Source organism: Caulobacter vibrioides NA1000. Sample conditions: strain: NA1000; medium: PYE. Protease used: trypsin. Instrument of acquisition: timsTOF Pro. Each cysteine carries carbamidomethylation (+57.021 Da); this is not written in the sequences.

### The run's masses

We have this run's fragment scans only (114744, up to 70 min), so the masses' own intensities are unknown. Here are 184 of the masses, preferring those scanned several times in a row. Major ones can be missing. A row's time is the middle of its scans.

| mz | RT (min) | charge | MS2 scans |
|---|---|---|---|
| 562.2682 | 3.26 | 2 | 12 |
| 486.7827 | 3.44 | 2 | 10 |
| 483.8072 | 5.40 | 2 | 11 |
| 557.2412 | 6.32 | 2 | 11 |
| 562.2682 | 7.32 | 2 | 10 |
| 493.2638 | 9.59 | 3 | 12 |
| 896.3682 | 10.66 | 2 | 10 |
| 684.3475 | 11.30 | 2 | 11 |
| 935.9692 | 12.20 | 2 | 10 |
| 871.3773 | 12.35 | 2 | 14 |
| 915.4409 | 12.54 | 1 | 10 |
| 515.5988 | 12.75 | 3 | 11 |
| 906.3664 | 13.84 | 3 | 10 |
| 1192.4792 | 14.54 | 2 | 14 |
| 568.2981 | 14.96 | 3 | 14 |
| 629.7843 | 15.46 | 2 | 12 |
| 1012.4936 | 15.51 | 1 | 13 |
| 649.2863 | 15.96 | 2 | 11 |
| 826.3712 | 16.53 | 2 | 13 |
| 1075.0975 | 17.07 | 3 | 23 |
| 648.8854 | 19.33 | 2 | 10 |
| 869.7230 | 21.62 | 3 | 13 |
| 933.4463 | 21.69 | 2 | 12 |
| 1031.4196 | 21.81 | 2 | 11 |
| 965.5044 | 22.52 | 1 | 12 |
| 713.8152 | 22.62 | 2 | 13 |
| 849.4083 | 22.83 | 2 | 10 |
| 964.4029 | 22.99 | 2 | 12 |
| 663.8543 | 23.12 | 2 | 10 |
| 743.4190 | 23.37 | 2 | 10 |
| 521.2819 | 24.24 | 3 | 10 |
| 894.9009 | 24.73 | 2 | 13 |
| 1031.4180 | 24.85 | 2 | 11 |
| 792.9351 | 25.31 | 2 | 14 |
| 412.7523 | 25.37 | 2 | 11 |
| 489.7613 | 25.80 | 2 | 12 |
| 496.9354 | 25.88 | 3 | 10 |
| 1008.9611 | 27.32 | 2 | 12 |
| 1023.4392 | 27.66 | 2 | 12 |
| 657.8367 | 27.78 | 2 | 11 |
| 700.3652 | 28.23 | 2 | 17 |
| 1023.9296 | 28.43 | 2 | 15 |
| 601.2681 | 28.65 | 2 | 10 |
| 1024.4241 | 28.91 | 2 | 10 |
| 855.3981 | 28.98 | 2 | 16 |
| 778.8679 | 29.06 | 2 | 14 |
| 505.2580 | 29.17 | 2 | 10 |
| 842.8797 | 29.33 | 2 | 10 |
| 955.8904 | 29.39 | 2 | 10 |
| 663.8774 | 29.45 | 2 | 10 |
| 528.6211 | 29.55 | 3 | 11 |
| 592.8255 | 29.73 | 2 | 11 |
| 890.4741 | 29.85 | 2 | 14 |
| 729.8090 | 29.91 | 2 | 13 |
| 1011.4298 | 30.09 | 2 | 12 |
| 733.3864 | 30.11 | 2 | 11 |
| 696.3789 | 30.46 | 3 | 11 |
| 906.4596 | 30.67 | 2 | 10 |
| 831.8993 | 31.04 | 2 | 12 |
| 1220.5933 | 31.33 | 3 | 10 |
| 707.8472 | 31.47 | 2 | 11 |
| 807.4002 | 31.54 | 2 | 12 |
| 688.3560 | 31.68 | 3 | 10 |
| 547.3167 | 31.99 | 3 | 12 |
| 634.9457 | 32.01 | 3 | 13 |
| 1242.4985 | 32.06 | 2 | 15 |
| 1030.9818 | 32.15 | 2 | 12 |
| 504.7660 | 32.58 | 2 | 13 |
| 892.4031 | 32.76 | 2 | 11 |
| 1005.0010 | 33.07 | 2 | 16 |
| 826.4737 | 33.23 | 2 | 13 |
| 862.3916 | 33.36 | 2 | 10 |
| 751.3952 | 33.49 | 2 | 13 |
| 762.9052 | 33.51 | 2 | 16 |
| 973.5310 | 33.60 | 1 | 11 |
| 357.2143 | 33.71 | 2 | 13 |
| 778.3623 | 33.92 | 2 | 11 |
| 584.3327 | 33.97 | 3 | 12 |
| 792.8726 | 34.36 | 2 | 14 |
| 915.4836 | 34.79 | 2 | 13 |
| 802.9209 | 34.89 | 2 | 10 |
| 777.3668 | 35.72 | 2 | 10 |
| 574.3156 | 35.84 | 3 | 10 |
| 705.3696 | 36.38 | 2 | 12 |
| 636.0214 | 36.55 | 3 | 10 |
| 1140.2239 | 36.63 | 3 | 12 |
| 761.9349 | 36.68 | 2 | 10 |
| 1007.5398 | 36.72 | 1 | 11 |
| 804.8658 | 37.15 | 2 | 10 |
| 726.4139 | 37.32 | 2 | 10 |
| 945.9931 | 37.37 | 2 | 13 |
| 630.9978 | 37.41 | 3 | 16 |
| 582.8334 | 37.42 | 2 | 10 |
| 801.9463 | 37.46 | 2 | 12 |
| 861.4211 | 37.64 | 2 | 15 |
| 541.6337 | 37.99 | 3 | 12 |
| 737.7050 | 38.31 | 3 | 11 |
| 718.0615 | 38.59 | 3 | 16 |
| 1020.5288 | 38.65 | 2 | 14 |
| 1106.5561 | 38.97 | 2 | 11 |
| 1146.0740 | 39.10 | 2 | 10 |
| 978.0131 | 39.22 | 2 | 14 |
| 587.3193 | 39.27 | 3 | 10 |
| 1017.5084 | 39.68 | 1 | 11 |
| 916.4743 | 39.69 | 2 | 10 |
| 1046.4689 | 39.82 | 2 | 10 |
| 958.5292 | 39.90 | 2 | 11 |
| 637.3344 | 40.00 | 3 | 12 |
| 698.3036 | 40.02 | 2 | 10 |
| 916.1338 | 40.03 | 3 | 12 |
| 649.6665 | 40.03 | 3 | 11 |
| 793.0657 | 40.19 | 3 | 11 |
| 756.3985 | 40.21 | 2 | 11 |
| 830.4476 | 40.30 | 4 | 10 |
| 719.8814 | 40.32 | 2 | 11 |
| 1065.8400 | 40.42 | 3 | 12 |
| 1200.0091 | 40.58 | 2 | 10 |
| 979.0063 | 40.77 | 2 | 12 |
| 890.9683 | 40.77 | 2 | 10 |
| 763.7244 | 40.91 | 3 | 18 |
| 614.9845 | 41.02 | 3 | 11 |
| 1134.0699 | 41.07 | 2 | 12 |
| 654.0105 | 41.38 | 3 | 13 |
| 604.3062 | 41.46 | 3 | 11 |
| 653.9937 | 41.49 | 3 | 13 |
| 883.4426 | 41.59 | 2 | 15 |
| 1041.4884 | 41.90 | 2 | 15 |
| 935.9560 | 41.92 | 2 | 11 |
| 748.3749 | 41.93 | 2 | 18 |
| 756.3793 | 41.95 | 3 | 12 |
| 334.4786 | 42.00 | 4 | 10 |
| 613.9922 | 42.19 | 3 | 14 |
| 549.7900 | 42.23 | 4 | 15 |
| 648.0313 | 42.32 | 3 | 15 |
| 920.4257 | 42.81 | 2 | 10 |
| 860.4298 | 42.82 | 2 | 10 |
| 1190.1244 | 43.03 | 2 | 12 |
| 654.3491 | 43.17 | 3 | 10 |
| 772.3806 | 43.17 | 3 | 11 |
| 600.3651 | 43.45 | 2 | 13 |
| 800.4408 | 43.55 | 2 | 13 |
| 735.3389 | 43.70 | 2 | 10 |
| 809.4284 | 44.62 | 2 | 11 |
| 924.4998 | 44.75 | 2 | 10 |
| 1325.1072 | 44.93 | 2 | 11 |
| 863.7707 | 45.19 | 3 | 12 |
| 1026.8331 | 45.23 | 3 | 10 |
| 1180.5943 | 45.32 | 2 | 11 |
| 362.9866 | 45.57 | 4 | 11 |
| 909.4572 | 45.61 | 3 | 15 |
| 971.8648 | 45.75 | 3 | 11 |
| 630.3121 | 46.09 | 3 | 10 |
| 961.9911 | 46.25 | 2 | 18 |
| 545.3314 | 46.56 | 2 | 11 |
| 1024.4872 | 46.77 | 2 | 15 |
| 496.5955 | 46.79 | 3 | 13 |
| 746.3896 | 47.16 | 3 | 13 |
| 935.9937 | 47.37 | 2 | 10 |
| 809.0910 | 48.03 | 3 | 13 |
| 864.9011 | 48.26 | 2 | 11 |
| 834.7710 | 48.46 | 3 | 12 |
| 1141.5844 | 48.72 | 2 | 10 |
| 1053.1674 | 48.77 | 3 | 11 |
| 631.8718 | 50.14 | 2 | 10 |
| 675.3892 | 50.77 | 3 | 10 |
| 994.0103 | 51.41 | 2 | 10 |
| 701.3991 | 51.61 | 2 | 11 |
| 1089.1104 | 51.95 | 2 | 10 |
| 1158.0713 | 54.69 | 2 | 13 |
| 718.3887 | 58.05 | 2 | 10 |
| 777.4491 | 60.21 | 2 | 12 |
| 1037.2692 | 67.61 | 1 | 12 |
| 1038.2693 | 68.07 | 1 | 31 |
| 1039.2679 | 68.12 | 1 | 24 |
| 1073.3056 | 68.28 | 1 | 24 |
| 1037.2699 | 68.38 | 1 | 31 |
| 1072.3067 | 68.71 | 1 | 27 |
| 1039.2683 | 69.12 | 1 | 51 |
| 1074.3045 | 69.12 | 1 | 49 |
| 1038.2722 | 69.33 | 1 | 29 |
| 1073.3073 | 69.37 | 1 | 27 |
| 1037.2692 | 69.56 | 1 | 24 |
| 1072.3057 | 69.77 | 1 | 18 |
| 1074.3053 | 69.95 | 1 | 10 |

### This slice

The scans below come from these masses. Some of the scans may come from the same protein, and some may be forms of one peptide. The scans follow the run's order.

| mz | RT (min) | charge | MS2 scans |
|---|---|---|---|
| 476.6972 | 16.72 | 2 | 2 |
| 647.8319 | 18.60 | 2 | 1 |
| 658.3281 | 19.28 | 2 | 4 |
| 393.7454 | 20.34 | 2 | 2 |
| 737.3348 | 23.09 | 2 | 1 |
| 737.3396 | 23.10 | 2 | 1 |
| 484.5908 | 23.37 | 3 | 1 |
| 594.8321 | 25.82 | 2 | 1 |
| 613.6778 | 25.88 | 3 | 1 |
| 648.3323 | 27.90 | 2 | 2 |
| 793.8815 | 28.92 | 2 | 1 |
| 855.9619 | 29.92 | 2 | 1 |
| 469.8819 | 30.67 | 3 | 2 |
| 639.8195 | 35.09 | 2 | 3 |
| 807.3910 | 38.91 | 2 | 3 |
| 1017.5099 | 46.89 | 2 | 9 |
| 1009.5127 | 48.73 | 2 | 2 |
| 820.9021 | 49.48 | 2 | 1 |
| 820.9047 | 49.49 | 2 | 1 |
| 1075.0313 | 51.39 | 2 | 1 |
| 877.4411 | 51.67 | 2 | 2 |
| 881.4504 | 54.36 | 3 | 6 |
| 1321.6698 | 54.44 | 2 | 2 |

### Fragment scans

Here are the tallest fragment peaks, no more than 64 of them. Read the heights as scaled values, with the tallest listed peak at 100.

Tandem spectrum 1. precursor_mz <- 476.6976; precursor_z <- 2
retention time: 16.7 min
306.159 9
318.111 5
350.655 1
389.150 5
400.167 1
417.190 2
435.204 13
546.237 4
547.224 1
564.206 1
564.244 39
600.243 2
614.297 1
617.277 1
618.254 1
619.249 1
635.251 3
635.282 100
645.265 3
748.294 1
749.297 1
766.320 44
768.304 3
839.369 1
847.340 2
Ions assigned: {"y2": 306.16, "y3": 435.20, "y4": 564.24, "y5": 635.28, "y6": 766.32, "b3": 318.11, "b4": 389.15, "y3-H2O": 417.19, "y4-H2O": 546.24, "y5-H2O": 617.28, "y5-NH3": 618.25, "y6-NH3": 749.30}
Proposed sequence: DAMAEEMR
Confidence: 0.99
Not ruled out: none in contention

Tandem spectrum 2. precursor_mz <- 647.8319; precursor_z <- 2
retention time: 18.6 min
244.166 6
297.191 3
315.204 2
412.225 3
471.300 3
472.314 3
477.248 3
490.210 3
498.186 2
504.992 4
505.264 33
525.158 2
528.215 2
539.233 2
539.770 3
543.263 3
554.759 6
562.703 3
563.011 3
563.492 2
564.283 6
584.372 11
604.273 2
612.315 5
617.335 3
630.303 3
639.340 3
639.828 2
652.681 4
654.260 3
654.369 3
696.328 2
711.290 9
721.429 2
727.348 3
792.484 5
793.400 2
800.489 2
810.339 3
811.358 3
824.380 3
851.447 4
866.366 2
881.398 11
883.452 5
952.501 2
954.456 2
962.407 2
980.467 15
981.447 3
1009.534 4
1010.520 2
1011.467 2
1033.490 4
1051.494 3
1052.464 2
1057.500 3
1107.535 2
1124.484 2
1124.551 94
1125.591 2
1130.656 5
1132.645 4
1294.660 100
Ions assigned: {"y2": 244.17, "y3": 315.20, "y5": 471.30, "y6": 584.37, "y7": 721.43, "y8": 792.48, "y9": 952.50, "y10": 1009.53, "y10 2+": 505.26, "y11": 1124.55, "y12 2+": 612.32, "b7": 711.29, "b8": 824.38, "b9": 881.40, "b10": 980.47, "b11": 1051.49, "y3-H2O": 297.19, "y11-NH3": 1107.54, "b11-H2O": 1033.49, "p": 1294.66}
Proposed sequence: AVN[Deamidated]GCAHLGVAPK
Confidence: 0.99
Not ruled out: none in contention

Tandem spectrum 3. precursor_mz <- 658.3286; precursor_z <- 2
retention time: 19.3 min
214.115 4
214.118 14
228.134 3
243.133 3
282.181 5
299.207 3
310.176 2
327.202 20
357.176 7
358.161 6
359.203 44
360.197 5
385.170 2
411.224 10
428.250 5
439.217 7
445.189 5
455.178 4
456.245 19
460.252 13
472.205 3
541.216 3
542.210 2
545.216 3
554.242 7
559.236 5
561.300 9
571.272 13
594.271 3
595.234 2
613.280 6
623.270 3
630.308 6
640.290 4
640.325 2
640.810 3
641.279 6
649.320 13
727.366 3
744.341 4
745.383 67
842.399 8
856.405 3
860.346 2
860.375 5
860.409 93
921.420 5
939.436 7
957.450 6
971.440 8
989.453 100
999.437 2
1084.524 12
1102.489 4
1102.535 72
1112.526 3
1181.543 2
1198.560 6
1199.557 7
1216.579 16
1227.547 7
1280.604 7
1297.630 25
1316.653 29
Ions assigned: {"y3": 359.20, "y4": 460.25, "y5": 561.30, "y7": 745.38, "y8": 860.41, "y9": 989.45, "y10": 1102.54, "y11": 1216.58, "b2": 214.12, "b3": 327.20, "b4": 456.25, "b5": 571.27, "b8": 856.41, "b9": 957.45, "y7-H2O": 727.37, "y8-H2O": 842.40, "y9-H2O": 971.44, "y10-H2O": 1084.52, "y11-H2O": 1198.56, "y11-NH3": 1199.56, "b3-NH3": 310.18, "b4-NH3": 439.22, "b5-NH3": 554.24, "b6-H2O": 640.29, "b6-NH3": 641.28, "b9-H2O": 939.44, "a3": 299.21, "a4": 428.25, "p-H2O 2+": 649.32, "NI internal": 228.13, "IE internal": 243.13, "NIE internal": 357.18, "IED internal": 358.16, "IEDS internal": 445.19, "NIED internal": 472.21}
Proposed sequence: VNIEDSPTTPSR
Confidence: 0.99
Not ruled out: none in contention

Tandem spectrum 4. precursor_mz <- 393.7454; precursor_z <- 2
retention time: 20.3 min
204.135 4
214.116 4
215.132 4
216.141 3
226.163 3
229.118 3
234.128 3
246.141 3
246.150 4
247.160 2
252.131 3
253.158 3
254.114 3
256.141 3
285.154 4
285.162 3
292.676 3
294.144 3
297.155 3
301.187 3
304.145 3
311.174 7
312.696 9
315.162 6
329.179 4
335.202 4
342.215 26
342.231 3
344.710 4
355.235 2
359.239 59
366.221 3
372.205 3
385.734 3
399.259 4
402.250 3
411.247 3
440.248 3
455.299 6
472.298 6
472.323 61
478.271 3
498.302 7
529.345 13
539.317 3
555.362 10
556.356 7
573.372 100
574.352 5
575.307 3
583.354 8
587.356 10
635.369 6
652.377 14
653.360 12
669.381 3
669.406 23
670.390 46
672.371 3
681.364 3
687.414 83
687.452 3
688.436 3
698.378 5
Ions assigned: {"y3": 359.24, "y4": 472.32, "y5": 573.37, "y6": 687.41, "b2": 214.12, "b3": 315.16, "y3-NH3": 342.22, "y4-NH3": 455.30, "y5-H2O": 555.36, "y6-H2O": 669.41, "y6-NH3": 670.39, "y6-H2O 2+": 335.20, "b3-H2O": 297.16, "NTL internal": 329.18, "TLIA internal": 399.26}
Proposed sequence: VNTLIAR
Confidence: 0.95
Not ruled out: none in contention

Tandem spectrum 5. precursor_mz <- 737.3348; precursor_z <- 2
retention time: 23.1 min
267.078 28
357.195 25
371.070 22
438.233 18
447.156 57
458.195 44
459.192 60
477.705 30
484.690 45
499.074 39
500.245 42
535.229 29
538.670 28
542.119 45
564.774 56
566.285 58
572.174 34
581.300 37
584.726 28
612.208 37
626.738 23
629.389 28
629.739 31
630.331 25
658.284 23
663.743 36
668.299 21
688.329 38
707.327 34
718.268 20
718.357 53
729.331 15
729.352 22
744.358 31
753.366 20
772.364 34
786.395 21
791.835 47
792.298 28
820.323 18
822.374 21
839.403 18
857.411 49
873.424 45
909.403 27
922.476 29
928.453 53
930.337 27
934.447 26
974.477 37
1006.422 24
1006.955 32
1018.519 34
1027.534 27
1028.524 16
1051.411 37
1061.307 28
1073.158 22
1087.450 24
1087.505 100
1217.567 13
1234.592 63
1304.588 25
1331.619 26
Ions assigned: {"y4": 438.23, "y5": 566.29, "y6": 729.35, "y7": 857.41, "y8": 928.45, "y9": 1027.53, "b4": 447.16}
Proposed sequence: MGEEVAQYQGAYK
Confidence: 0.90
Not ruled out: none in contention

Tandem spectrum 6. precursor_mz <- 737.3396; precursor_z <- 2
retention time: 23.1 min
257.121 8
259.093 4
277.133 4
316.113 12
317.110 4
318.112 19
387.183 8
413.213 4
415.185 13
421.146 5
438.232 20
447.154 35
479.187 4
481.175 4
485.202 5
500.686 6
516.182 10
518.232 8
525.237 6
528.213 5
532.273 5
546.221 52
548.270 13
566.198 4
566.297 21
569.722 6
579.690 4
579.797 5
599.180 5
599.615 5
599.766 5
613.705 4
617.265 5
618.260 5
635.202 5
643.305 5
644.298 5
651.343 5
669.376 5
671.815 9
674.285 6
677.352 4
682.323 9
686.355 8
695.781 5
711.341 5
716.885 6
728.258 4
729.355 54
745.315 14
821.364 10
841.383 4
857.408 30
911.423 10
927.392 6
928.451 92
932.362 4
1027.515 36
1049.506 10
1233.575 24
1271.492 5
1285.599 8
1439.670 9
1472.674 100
Same precursor as scan 5 and at about the same time. Shared peaks include that scan's b4, y4, y5, y6, y7, y8 and y9.
Ions assigned: {"y4": 438.23, "y5": 566.30, "y6": 729.36, "y7": 857.41, "y8": 928.45, "y9": 1027.52, "y11": 1285.60, "y11 2+": 643.31, "y12 2+": 671.82, "b3": 318.11, "b4": 447.15, "b5": 546.22, "b6": 617.27, "b7": 745.32, "y8-NH3": 911.42, "b5-H2O": 528.21, "QGA internal": 257.12, "EE internal": 259.09, "GEE internal": 316.11}
Proposed sequence: MGEEVAQYQGAYK
Confidence: 0.99
Not ruled out: none in contention

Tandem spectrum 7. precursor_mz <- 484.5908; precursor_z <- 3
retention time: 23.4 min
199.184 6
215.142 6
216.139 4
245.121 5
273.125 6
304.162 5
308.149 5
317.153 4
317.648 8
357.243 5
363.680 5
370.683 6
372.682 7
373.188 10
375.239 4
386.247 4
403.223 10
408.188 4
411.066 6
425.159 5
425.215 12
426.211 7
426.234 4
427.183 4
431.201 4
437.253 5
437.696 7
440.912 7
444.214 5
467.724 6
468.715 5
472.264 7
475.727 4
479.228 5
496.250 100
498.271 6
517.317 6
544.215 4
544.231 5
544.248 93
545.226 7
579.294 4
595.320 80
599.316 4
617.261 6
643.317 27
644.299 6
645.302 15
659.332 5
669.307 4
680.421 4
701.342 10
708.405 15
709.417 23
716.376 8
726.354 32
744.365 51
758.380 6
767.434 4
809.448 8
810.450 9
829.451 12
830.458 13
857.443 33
Ions assigned: {"y3": 425.22, "y4": 496.25, "y5": 595.32, "y6": 708.41, "y7": 809.45, "b5": 544.25, "b6": 643.32, "b7": 744.37, "b7 2+": 372.68, "b8": 857.44, "y3-NH3": 408.19, "y4-NH3": 479.23, "b7-H2O": 726.35, "b7-H2O 2+": 363.68, "a8": 829.45, "y7 isotope": 810.45, "a8 isotope": 830.46}
Proposed sequence: RQGSDVTLVAYSR
Confidence: 0.99
Not ruled out: none in contention

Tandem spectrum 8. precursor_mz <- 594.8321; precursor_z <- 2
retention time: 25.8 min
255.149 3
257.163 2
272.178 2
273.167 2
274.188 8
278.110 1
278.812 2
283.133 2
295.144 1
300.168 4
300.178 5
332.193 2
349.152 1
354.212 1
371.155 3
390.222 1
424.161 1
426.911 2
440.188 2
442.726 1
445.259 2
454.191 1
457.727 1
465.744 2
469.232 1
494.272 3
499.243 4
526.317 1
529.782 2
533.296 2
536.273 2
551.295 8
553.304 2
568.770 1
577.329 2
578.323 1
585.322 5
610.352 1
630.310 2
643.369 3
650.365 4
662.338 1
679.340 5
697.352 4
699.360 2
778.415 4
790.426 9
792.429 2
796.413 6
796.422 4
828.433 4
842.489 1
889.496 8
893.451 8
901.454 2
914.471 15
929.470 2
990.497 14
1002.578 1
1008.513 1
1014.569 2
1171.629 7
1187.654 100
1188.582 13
Ions assigned: {"y5": 533.30, "y6": 662.34, "y7": 790.43, "y8": 889.50, "y8 2+": 445.26, "y9": 1002.58, "b2": 300.17, "b7": 828.43, "b8": 929.47, "a2": 272.18}
Proposed sequence: WLVKEGDTIK
Confidence: 0.90
Not ruled out: none in contention

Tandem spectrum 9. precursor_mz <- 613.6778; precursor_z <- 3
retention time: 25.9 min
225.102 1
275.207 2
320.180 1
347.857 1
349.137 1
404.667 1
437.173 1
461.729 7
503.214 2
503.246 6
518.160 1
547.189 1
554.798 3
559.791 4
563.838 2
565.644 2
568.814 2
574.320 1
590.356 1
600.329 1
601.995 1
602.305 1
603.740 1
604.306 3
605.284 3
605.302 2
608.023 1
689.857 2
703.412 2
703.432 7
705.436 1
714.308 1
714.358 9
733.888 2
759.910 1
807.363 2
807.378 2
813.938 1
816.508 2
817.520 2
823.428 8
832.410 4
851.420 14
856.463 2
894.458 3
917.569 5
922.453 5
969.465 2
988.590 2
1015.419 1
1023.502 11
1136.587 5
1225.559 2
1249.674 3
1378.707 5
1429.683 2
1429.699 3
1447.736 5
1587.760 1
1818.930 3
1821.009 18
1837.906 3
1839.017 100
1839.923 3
Ions assigned: {"y2": 275.21, "y5": 590.36, "y6": 703.43, "y7": 816.51, "y8": 917.57, "y9": 988.59, "b6": 714.36, "b7": 851.42, "b8": 922.45, "b8 2+": 461.73, "b9": 1023.50, "b10": 1136.59, "b11": 1249.67, "b12": 1378.71, "b12 2+": 689.86, "b9-H2O 2+": 503.25, "b10-H2O 2+": 559.79, "b13-H2O": 1447.74, "a8": 894.46, "p": 1839.02}
Proposed sequence: TIRPMDHATILESVKK
Confidence: 0.99
Not ruled out: none in contention

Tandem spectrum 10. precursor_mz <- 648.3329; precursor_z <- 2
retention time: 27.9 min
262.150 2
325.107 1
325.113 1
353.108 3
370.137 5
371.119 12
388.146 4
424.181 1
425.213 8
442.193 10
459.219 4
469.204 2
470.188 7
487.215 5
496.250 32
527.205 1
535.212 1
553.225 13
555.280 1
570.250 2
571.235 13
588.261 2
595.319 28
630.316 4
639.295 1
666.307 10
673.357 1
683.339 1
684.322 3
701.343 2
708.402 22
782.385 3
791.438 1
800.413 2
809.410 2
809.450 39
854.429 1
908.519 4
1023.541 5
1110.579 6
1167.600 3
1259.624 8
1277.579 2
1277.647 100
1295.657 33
Relative to scan 7, the neutral mass is about 156.10 Da lighter. Recurring here: scan 7's y3, y4, y5, y6 and y7. Moved by the same mass: that scan's b5 to 388.15 (b4 here), b6 to 487.22 (b5 here), b7 to 588.26 (b6 here), b8 to 701.34 (b7 here).
Ions assigned: {"y2": 262.15, "y3": 425.21, "y4": 496.25, "y5": 595.32, "y6": 708.40, "y7": 809.45, "y8": 908.52, "y9": 1023.54, "y10": 1110.58, "y11": 1167.60, "b4": 388.15, "b5": 487.22, "b6": 588.26, "b7": 701.34, "b8": 800.41, "y7-H2O": 791.44, "b4-H2O": 370.14, "b4-NH3": 371.12, "b5-H2O": 469.20, "b5-NH3": 470.19, "b6-H2O": 570.25, "b6-NH3": 571.24, "b7-H2O": 683.34, "b7-NH3": 684.32, "b9-NH3": 854.43, "a5": 459.22, "p": 1295.66}
Proposed sequence: QGSDVTLVAYSR
Confidence: 0.99
Not ruled out: none in contention

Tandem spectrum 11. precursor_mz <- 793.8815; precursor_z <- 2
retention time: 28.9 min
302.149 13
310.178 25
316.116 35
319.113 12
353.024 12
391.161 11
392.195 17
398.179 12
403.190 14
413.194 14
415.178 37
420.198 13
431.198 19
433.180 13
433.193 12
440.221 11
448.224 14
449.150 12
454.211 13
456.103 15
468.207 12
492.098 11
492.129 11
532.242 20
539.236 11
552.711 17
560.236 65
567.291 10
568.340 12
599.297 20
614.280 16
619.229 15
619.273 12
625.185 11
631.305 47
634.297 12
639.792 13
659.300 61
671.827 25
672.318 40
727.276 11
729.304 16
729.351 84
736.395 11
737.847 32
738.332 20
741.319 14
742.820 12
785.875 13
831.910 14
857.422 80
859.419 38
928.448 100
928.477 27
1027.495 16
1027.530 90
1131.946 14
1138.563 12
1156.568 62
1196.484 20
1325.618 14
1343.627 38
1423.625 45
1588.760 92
Against scan 6, the neutral mass is about 113.08 Da heavier. The peaks in common include scan 6's y6, y7, y8, y9 and y12 2+. Moved by the same mass: scan 6's b3 to 431.20 (b4 here), b4 to 560.24 (b5 here), b5 to 659.30 (b6 here).
Ions assigned: {"y2": 310.18, "y6": 729.35, "y7": 857.42, "y8": 928.45, "y9": 1027.53, "y10": 1156.57, "y12 2+": 671.83, "b3": 302.15, "b4": 431.20, "b5": 560.24, "b6": 659.30, "y10-H2O": 1138.56, "y11-H2O 2+": 634.30, "y12-NH3": 1325.62, "b13-NH3": 1423.63, "GEE internal": 316.12}
Proposed sequence: LMGEEVAQYQGAYK
Confidence: 0.99
Not ruled out: none in contention

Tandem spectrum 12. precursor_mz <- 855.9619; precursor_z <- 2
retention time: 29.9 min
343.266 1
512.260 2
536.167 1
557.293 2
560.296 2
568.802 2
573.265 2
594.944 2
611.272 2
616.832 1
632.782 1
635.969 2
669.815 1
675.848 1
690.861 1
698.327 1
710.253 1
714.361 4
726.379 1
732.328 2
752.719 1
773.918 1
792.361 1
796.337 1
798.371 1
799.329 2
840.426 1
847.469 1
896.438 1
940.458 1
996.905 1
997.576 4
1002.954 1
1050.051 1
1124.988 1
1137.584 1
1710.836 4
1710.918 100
Ions assigned: {"y9": 997.58, "b6": 714.36, "b9 2+": 512.26, "b10 2+": 568.80, "b11-NH3 2+": 616.83, "b14-H2O 2+": 773.92, "p": 1710.92}
Proposed sequence: TIRPMDHATILESVK
Confidence: 0.60
Not ruled out: none in contention

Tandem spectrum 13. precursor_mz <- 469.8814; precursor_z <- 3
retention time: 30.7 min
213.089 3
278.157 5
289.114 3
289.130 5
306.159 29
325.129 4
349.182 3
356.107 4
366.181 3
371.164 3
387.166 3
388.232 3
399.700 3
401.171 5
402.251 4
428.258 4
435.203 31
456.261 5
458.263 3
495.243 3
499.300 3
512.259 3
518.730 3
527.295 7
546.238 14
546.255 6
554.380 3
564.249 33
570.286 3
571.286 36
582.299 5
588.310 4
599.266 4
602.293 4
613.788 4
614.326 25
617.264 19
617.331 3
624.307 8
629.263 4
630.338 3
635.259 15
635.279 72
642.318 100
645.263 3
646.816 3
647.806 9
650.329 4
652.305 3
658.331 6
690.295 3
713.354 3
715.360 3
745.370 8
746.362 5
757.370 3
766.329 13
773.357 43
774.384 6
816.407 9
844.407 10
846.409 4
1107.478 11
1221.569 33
Against scan 1, this peptide measures about 455.24 Da heavier. Shared peaks include that scan's y2, y3, y4, y5 and y6. Shifted by that mass: that scan's b3 to 773.36 (b7 here), b4 to 844.41 (b8 here).
Ions assigned: {"y2": 306.16, "y3": 435.20, "y4": 564.25, "y5": 635.28, "y6": 766.33, "y10": 1221.57, "y11 2+": 646.82, "b4": 456.26, "b5": 571.29, "b6": 642.32, "b7": 773.36, "b8": 844.41, "b11 2+": 617.26, "y2-NH3": 289.13, "y4-H2O": 546.24, "y10-H2O 2+": 602.29, "b6-H2O": 624.31, "a6": 614.33, "a7": 745.37, "a8": 816.41}
Proposed sequence: DALRDAMAEEMR
Confidence: 0.99
Not ruled out: none in contention

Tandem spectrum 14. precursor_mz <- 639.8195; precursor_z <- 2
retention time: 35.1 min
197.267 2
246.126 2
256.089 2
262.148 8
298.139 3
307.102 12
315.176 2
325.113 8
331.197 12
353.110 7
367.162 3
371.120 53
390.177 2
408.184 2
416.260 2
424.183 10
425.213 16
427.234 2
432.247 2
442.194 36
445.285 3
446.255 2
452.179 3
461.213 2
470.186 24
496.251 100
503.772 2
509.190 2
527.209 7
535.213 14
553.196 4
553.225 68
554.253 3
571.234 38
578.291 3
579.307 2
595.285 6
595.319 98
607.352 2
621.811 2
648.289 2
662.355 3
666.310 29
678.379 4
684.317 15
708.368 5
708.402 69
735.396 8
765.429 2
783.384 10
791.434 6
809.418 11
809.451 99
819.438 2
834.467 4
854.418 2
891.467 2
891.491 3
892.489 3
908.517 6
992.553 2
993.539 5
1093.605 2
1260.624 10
Relative to scan 10, the neutral mass is about 17.03 Da lighter. Shared peaks include that scan's y2, y3, y4, y5, y6, y7 and y8. Moved by the same mass: scan 10's b4 to 371.12, b5 to 470.19, b6 to 571.23, b7 to 684.32, b8 to 783.38.
Ions assigned: {"y2": 262.15, "y3": 425.21, "y4": 496.25, "y5": 595.32, "y6": 708.40, "y7": 809.45, "y8": 908.52, "b3": 256.09, "b4": 371.12, "b5": 470.19, "b6": 571.23, "b7": 684.32, "b8": 783.38, "b9": 854.42, "y3-NH3": 408.18, "y5-NH3": 578.29, "y7-H2O": 791.43, "y8-NH3": 891.49, "b4-H2O": 353.11, "b5-H2O": 452.18, "b6-H2O": 553.23, "b7-H2O": 666.31, "a5": 442.19, "y8-NH3 isotope": 892.49}
Proposed sequence: [Gln->pyro-Glu]-QGSDVTLVAYSR
Confidence: 0.99
Not ruled out: none in contention
Probably mixed in: SVVTGVGAYLPSK (2+, m/z 639.36): y3 331.20, y6 678.38, y7 735.40, y8 834.47

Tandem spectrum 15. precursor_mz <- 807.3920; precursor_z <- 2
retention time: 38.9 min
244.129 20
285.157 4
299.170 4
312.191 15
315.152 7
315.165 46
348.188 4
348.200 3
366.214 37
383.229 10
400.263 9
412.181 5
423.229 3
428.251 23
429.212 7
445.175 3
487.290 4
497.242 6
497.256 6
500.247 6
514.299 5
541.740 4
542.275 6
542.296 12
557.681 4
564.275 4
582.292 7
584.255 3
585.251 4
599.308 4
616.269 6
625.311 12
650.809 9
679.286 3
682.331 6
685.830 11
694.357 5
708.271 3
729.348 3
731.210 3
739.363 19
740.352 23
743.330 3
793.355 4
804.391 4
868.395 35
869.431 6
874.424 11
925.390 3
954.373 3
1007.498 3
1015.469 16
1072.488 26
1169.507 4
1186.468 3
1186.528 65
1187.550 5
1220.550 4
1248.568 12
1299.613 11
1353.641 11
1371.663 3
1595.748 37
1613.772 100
Ions assigned: no ion series assigned
Proposed sequence: no reliable match

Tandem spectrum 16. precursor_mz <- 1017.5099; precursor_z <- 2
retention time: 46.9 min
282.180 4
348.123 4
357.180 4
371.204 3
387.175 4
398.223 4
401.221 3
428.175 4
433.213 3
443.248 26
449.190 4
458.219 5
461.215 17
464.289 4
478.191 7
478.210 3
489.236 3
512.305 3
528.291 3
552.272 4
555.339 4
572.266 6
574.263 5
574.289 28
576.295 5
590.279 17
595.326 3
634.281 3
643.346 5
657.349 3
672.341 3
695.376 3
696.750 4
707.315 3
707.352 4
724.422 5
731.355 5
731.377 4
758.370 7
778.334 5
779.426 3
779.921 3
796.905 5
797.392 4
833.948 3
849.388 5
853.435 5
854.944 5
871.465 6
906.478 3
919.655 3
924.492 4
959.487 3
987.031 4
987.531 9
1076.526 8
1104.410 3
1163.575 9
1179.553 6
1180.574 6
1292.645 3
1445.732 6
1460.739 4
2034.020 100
Ions assigned: {"y10": 1076.53, "y11": 1163.58, "b4": 443.25, "b5": 590.28, "b7": 758.37, "b8": 871.47, "b5-H2O": 572.27, "b8-H2O": 853.44}
Proposed sequence: TDILM[Oxidation]PALSPTMEEGTLAK
Confidence: 0.85
Not ruled out: none in contention

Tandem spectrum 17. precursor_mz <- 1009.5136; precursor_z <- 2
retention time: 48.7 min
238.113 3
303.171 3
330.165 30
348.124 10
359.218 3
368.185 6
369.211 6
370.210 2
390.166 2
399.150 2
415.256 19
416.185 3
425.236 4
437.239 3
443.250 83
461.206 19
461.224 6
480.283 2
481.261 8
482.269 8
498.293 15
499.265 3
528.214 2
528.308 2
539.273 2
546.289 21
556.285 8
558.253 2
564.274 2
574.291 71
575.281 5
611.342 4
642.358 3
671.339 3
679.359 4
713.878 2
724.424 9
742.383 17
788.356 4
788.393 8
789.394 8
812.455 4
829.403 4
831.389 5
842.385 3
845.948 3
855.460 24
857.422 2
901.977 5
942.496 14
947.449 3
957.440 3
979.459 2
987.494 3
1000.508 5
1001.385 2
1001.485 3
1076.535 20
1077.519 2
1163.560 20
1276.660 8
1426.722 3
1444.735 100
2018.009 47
Against scan 16, the neutral mass is about 15.99 Da lighter. The peaks in common include scan 16's b4, y10 and y11. Moved by the same mass: that scan's b5 to 574.29, b7 to 742.38, b8 to 855.46.
Ions assigned: {"y10": 1076.54, "y11": 1163.56, "y12": 1276.66, "y14": 1444.74, "y15 2+": 788.39, "b3": 330.17, "b4": 443.25, "b5": 574.29, "b6": 671.34, "b7": 742.38, "b8": 855.46, "b9": 942.50, "y4-NH3": 415.26, "y14-H2O": 1426.72, "b4-H2O": 425.24, "b5-H2O": 556.29, "p-H2O 2+": 1000.51, "p": 2018.01, "PALS internal": 369.21}
Proposed sequence: TDILMPALSPTMEEGTLAK
Confidence: 0.90
Not ruled out: none in contention

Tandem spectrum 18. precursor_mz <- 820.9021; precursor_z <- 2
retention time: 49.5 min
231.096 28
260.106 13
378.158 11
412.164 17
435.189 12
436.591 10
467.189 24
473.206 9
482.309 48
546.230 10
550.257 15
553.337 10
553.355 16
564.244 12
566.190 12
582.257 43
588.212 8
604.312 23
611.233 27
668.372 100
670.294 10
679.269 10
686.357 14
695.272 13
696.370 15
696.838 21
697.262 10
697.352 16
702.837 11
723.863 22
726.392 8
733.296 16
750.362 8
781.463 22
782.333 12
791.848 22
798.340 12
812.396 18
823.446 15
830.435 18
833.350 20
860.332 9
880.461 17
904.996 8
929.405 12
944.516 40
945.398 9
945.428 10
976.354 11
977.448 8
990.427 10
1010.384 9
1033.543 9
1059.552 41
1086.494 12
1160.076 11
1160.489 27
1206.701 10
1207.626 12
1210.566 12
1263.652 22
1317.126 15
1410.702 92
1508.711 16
Ions assigned: {"y4": 482.31, "y5": 553.34, "y6": 668.37, "y7": 781.46, "y8": 944.52, "y9": 1059.55, "y11": 1263.65, "y12": 1410.70, "b2": 231.10, "b3": 378.16, "b4": 435.19, "b5": 582.26, "b7": 860.33, "y12-H2O 2+": 696.84, "y12-NH3 2+": 697.35, "b5-H2O": 564.24, "b6-H2O": 679.27, "p-NH3 2+": 812.40, "FGFD internal": 467.19}
Proposed sequence: TEFGFDYLDAPPLR
Confidence: 0.99
Not ruled out: none in contention

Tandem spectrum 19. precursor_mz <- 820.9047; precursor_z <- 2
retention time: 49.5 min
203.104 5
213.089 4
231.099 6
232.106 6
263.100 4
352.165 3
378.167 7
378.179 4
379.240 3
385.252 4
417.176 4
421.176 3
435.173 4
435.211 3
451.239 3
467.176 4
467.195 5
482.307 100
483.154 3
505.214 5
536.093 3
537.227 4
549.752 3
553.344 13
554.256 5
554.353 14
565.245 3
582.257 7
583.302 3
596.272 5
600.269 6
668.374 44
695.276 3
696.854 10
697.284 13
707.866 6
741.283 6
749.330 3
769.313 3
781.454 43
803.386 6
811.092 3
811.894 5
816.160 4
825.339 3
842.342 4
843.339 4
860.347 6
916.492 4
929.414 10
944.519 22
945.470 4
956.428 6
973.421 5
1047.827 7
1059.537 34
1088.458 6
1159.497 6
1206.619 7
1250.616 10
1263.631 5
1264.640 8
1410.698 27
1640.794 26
Same precursor as scan 18 and at about the same time. The peaks in common include that scan's y4, y5, y6, y7, y8, y9, y11 and y12.
Ions assigned: {"y3": 385.25, "y4": 482.31, "y5": 553.34, "y6": 668.37, "y7": 781.45, "y8": 944.52, "y9": 1059.54, "y10": 1206.62, "y11": 1263.63, "y12": 1410.70, "b2": 231.10, "b3": 378.17, "b5": 582.26, "b6": 697.28, "b7": 860.35, "b8": 973.42, "b9": 1088.46, "b10": 1159.50, "y12-H2O 2+": 696.85, "b2-H2O": 213.09, "b4-H2O": 417.18, "b7-H2O": 842.34, "a2": 203.10, "p-H2O 2+": 811.89, "p": 1640.79, "FGF internal": 352.17, "FGFD internal": 467.20, "b7-H2O isotope": 843.34}
Proposed sequence: TEFGFDYLDAPPLR
Confidence: 0.99
Not ruled out: none in contention

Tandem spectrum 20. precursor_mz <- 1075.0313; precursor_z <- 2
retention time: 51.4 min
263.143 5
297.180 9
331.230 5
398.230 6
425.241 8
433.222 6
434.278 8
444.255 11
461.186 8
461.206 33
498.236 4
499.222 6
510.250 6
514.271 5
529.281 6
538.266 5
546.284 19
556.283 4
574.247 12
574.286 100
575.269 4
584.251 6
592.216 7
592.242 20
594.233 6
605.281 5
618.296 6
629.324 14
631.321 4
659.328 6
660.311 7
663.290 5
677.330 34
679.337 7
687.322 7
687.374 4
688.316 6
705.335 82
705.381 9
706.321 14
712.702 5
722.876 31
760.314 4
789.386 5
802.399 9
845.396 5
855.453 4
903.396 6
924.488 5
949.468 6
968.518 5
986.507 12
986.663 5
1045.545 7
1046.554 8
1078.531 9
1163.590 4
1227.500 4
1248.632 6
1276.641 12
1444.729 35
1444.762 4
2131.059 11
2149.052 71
Compared with scan 17, this peptide measures about 131.04 Da heavier. Shared peaks include scan 17's y12 and y14. Moved by the same mass: scan 17's b3 to 461.21 (b4 here), b4 to 574.29 (b5 here), b5 to 705.34 (b6 here), b8 to 986.51 (b9 here).
Ions assigned: {"y3": 331.23, "y12": 1276.64, "y14": 1444.73, "y14 2+": 722.88, "b4": 461.21, "b5": 574.29, "b6": 705.34, "b7": 802.40, "b9": 986.51, "b5-H2O": 556.28, "b6-H2O": 687.32, "p": 2149.05}
Proposed sequence: MTDILMPALSPTMEEGTLAK
Confidence: 0.90
Not ruled out: none in contention

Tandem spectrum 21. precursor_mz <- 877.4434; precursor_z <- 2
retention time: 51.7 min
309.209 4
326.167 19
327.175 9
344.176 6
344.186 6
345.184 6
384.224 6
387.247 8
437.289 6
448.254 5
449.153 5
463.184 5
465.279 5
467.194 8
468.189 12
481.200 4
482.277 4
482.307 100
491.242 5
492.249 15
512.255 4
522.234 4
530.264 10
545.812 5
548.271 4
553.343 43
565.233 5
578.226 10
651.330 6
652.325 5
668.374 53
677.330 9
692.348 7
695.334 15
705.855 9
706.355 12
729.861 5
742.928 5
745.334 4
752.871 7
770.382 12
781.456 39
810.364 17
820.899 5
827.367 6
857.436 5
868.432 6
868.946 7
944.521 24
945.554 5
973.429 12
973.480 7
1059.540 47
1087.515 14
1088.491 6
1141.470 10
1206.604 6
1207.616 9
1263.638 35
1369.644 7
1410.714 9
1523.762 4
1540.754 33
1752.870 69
Against scan 19, this peptide measures about 113.08 Da heavier. Shared peaks include scan 19's y5, y6, y7, y8, y9, y10, y11 and y12. Moved by the same mass: that scan's b2 to 344.19 (b3 here), b3 to 491.24 (b4 here), b5 to 695.33 (b6 here), b6 to 810.36 (b7 here), b7 to 973.43 (b8 here).
Ions assigned: {"y4": 482.31, "y5": 553.34, "y6": 668.37, "y7": 781.46, "y8": 944.52, "y9": 1059.54, "y10": 1206.60, "y11": 1263.64, "y12": 1410.71, "y12 2+": 705.86, "y13 2+": 770.38, "y14 2+": 820.90, "b3": 344.19, "b4": 491.24, "b5": 548.27, "b6": 695.33, "b7": 810.36, "b8": 973.43, "b12": 1369.64, "y4-NH3": 465.28, "b3-H2O": 326.17, "b5-H2O": 530.26, "b6-H2O": 677.33, "p-H2O 2+": 868.43, "p-NH3 2+": 868.95, "FGFD internal": 467.19, "y12 2+ isotope": 706.36}
Proposed sequence: ITEFGFDYLDAPPLR
Confidence: 0.99
Not ruled out: none in contention

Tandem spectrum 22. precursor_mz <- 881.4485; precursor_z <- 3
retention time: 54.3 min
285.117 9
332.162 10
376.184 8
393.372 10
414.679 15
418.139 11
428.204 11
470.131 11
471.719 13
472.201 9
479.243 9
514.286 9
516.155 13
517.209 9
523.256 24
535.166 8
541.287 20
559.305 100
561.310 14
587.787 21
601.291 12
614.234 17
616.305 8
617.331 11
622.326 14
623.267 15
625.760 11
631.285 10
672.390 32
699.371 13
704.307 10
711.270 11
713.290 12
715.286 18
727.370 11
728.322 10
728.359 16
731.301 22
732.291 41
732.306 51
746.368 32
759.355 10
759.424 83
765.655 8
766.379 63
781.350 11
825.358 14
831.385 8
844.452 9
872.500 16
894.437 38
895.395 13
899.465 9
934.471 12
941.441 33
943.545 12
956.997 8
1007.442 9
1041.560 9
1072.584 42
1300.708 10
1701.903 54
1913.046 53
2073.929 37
Ions assigned: {"y5": 559.31, "y6": 672.39, "y7": 759.42, "y8": 872.50, "y9": 943.55, "y10": 1072.58, "y16": 1701.90, "b4": 517.21, "b6": 731.30, "b8": 941.44, "b6-H2O": 713.29, "PYA internal": 332.16, "CQE internal": 418.14, "QEDV internal": 472.20}
Proposed sequence: VCQEDVPLPYAANLEALSLPSVEK
Confidence: 0.90
Not ruled out: none in contention

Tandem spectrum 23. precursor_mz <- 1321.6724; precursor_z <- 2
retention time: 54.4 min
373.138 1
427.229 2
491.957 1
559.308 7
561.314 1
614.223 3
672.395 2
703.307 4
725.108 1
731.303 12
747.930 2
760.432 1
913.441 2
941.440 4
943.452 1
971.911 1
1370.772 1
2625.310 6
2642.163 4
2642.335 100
The same neutral mass as scan 22, in a different charge state and at about the same time. The peaks in common include scan 22's b6, b8, y5 and y6.
Ions assigned: {"y5": 559.31, "y6": 672.40, "b6": 731.30, "b8": 941.44, "b5-H2O": 614.22, "a6": 703.31, "a8": 913.44, "p": 2642.34}
Proposed sequence: VCQEDVPLPYAANLEALSLPSVEK
Confidence: 0.60
Not ruled out: none in contention

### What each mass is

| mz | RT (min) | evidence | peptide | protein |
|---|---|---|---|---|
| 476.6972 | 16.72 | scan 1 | DAMAEEMR | Pyruvate dehydrogenase E1 component subunit beta (A0A0H3C950) |
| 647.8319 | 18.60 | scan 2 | AVN[Deamidated]GCAHLGVAPK | Rrf2 family protein (A0A0H3C5A0) |
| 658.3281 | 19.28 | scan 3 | VNIEDSPTTPSR | Thioredoxin (A0A0H3CDN9) |
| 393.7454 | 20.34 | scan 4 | VNTLIAR | Pyruvate dehydrogenase E1 component subunit beta (A0A0H3C950) |
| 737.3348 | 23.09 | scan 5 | MGEEVAQYQGAYK | Pyruvate dehydrogenase E1 component subunit beta (A0A0H3C950) |
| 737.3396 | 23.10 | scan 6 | MGEEVAQYQGAYK | Pyruvate dehydrogenase E1 component subunit beta (A0A0H3C950) |
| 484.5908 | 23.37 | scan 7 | RQGSDVTLVAYSR | Pyruvate dehydrogenase E1 component subunit beta (A0A0H3C950) |
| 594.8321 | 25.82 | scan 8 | WLVKEGDTIK | Pyruvate dehydrogenase E1 component subunit beta (A0A0H3C950) |
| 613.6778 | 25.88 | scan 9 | TIRPMDHATILESVKK | Pyruvate dehydrogenase E1 component subunit beta (A0A0H3C950) |
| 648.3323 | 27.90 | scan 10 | QGSDVTLVAYSR | Pyruvate dehydrogenase E1 component subunit beta (A0A0H3C950) |
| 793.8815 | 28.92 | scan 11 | LMGEEVAQYQGAYK | Pyruvate dehydrogenase E1 component subunit beta (A0A0H3C950) |
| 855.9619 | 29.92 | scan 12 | TIRPMDHATILESVK (uncertain) | Pyruvate dehydrogenase E1 component subunit beta (A0A0H3C950), if the peptide is right |
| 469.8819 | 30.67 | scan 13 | DALRDAMAEEMR | Pyruvate dehydrogenase E1 component subunit beta (A0A0H3C950) |
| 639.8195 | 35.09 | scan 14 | [Gln->pyro-Glu]-QGSDVTLVAYSR | Pyruvate dehydrogenase E1 component subunit beta (A0A0H3C950) |
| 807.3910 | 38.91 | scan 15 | unknown | - |
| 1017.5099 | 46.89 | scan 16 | TDILM[Oxidation]PALSPTMEEGTLAK | Pyruvate dehydrogenase E1 component subunit beta (A0A0H3C950) |
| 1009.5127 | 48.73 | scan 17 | TDILMPALSPTMEEGTLAK | Pyruvate dehydrogenase E1 component subunit beta (A0A0H3C950) |
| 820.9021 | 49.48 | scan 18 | TEFGFDYLDAPPLR | Pyruvate dehydrogenase E1 component subunit beta (A0A0H3C950) |
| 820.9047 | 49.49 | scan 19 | TEFGFDYLDAPPLR | Pyruvate dehydrogenase E1 component subunit beta (A0A0H3C950) |
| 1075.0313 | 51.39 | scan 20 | MTDILMPALSPTMEEGTLAK | Pyruvate dehydrogenase E1 component subunit beta (A0A0H3C950) |
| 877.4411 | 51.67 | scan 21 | ITEFGFDYLDAPPLR | Pyruvate dehydrogenase E1 component subunit beta (A0A0H3C950) |
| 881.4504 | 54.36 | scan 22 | VCQEDVPLPYAANLEALSLPSVEK | Pyruvate dehydrogenase E1 component subunit beta (A0A0H3C950) |
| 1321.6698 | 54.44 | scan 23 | VCQEDVPLPYAANLEALSLPSVEK (uncertain) | Pyruvate dehydrogenase E1 component subunit beta (A0A0H3C950), if the peptide is right |

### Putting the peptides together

- Scans 1, 4, 5, 6, 7, 8, 9, 10, 11, 13, 14, 16, 17, 18, 19, 20, 21 and 22: 14 peptides of Pyruvate dehydrogenase E1 component subunit beta (CCNA_01800, A0A0H3C950). These scans cover residues 1-30, 69-75, 132-143, 150-163, 324-336, 362-377 and 401-439 of its 450 residues. Scans 12 and 23 may belong here too.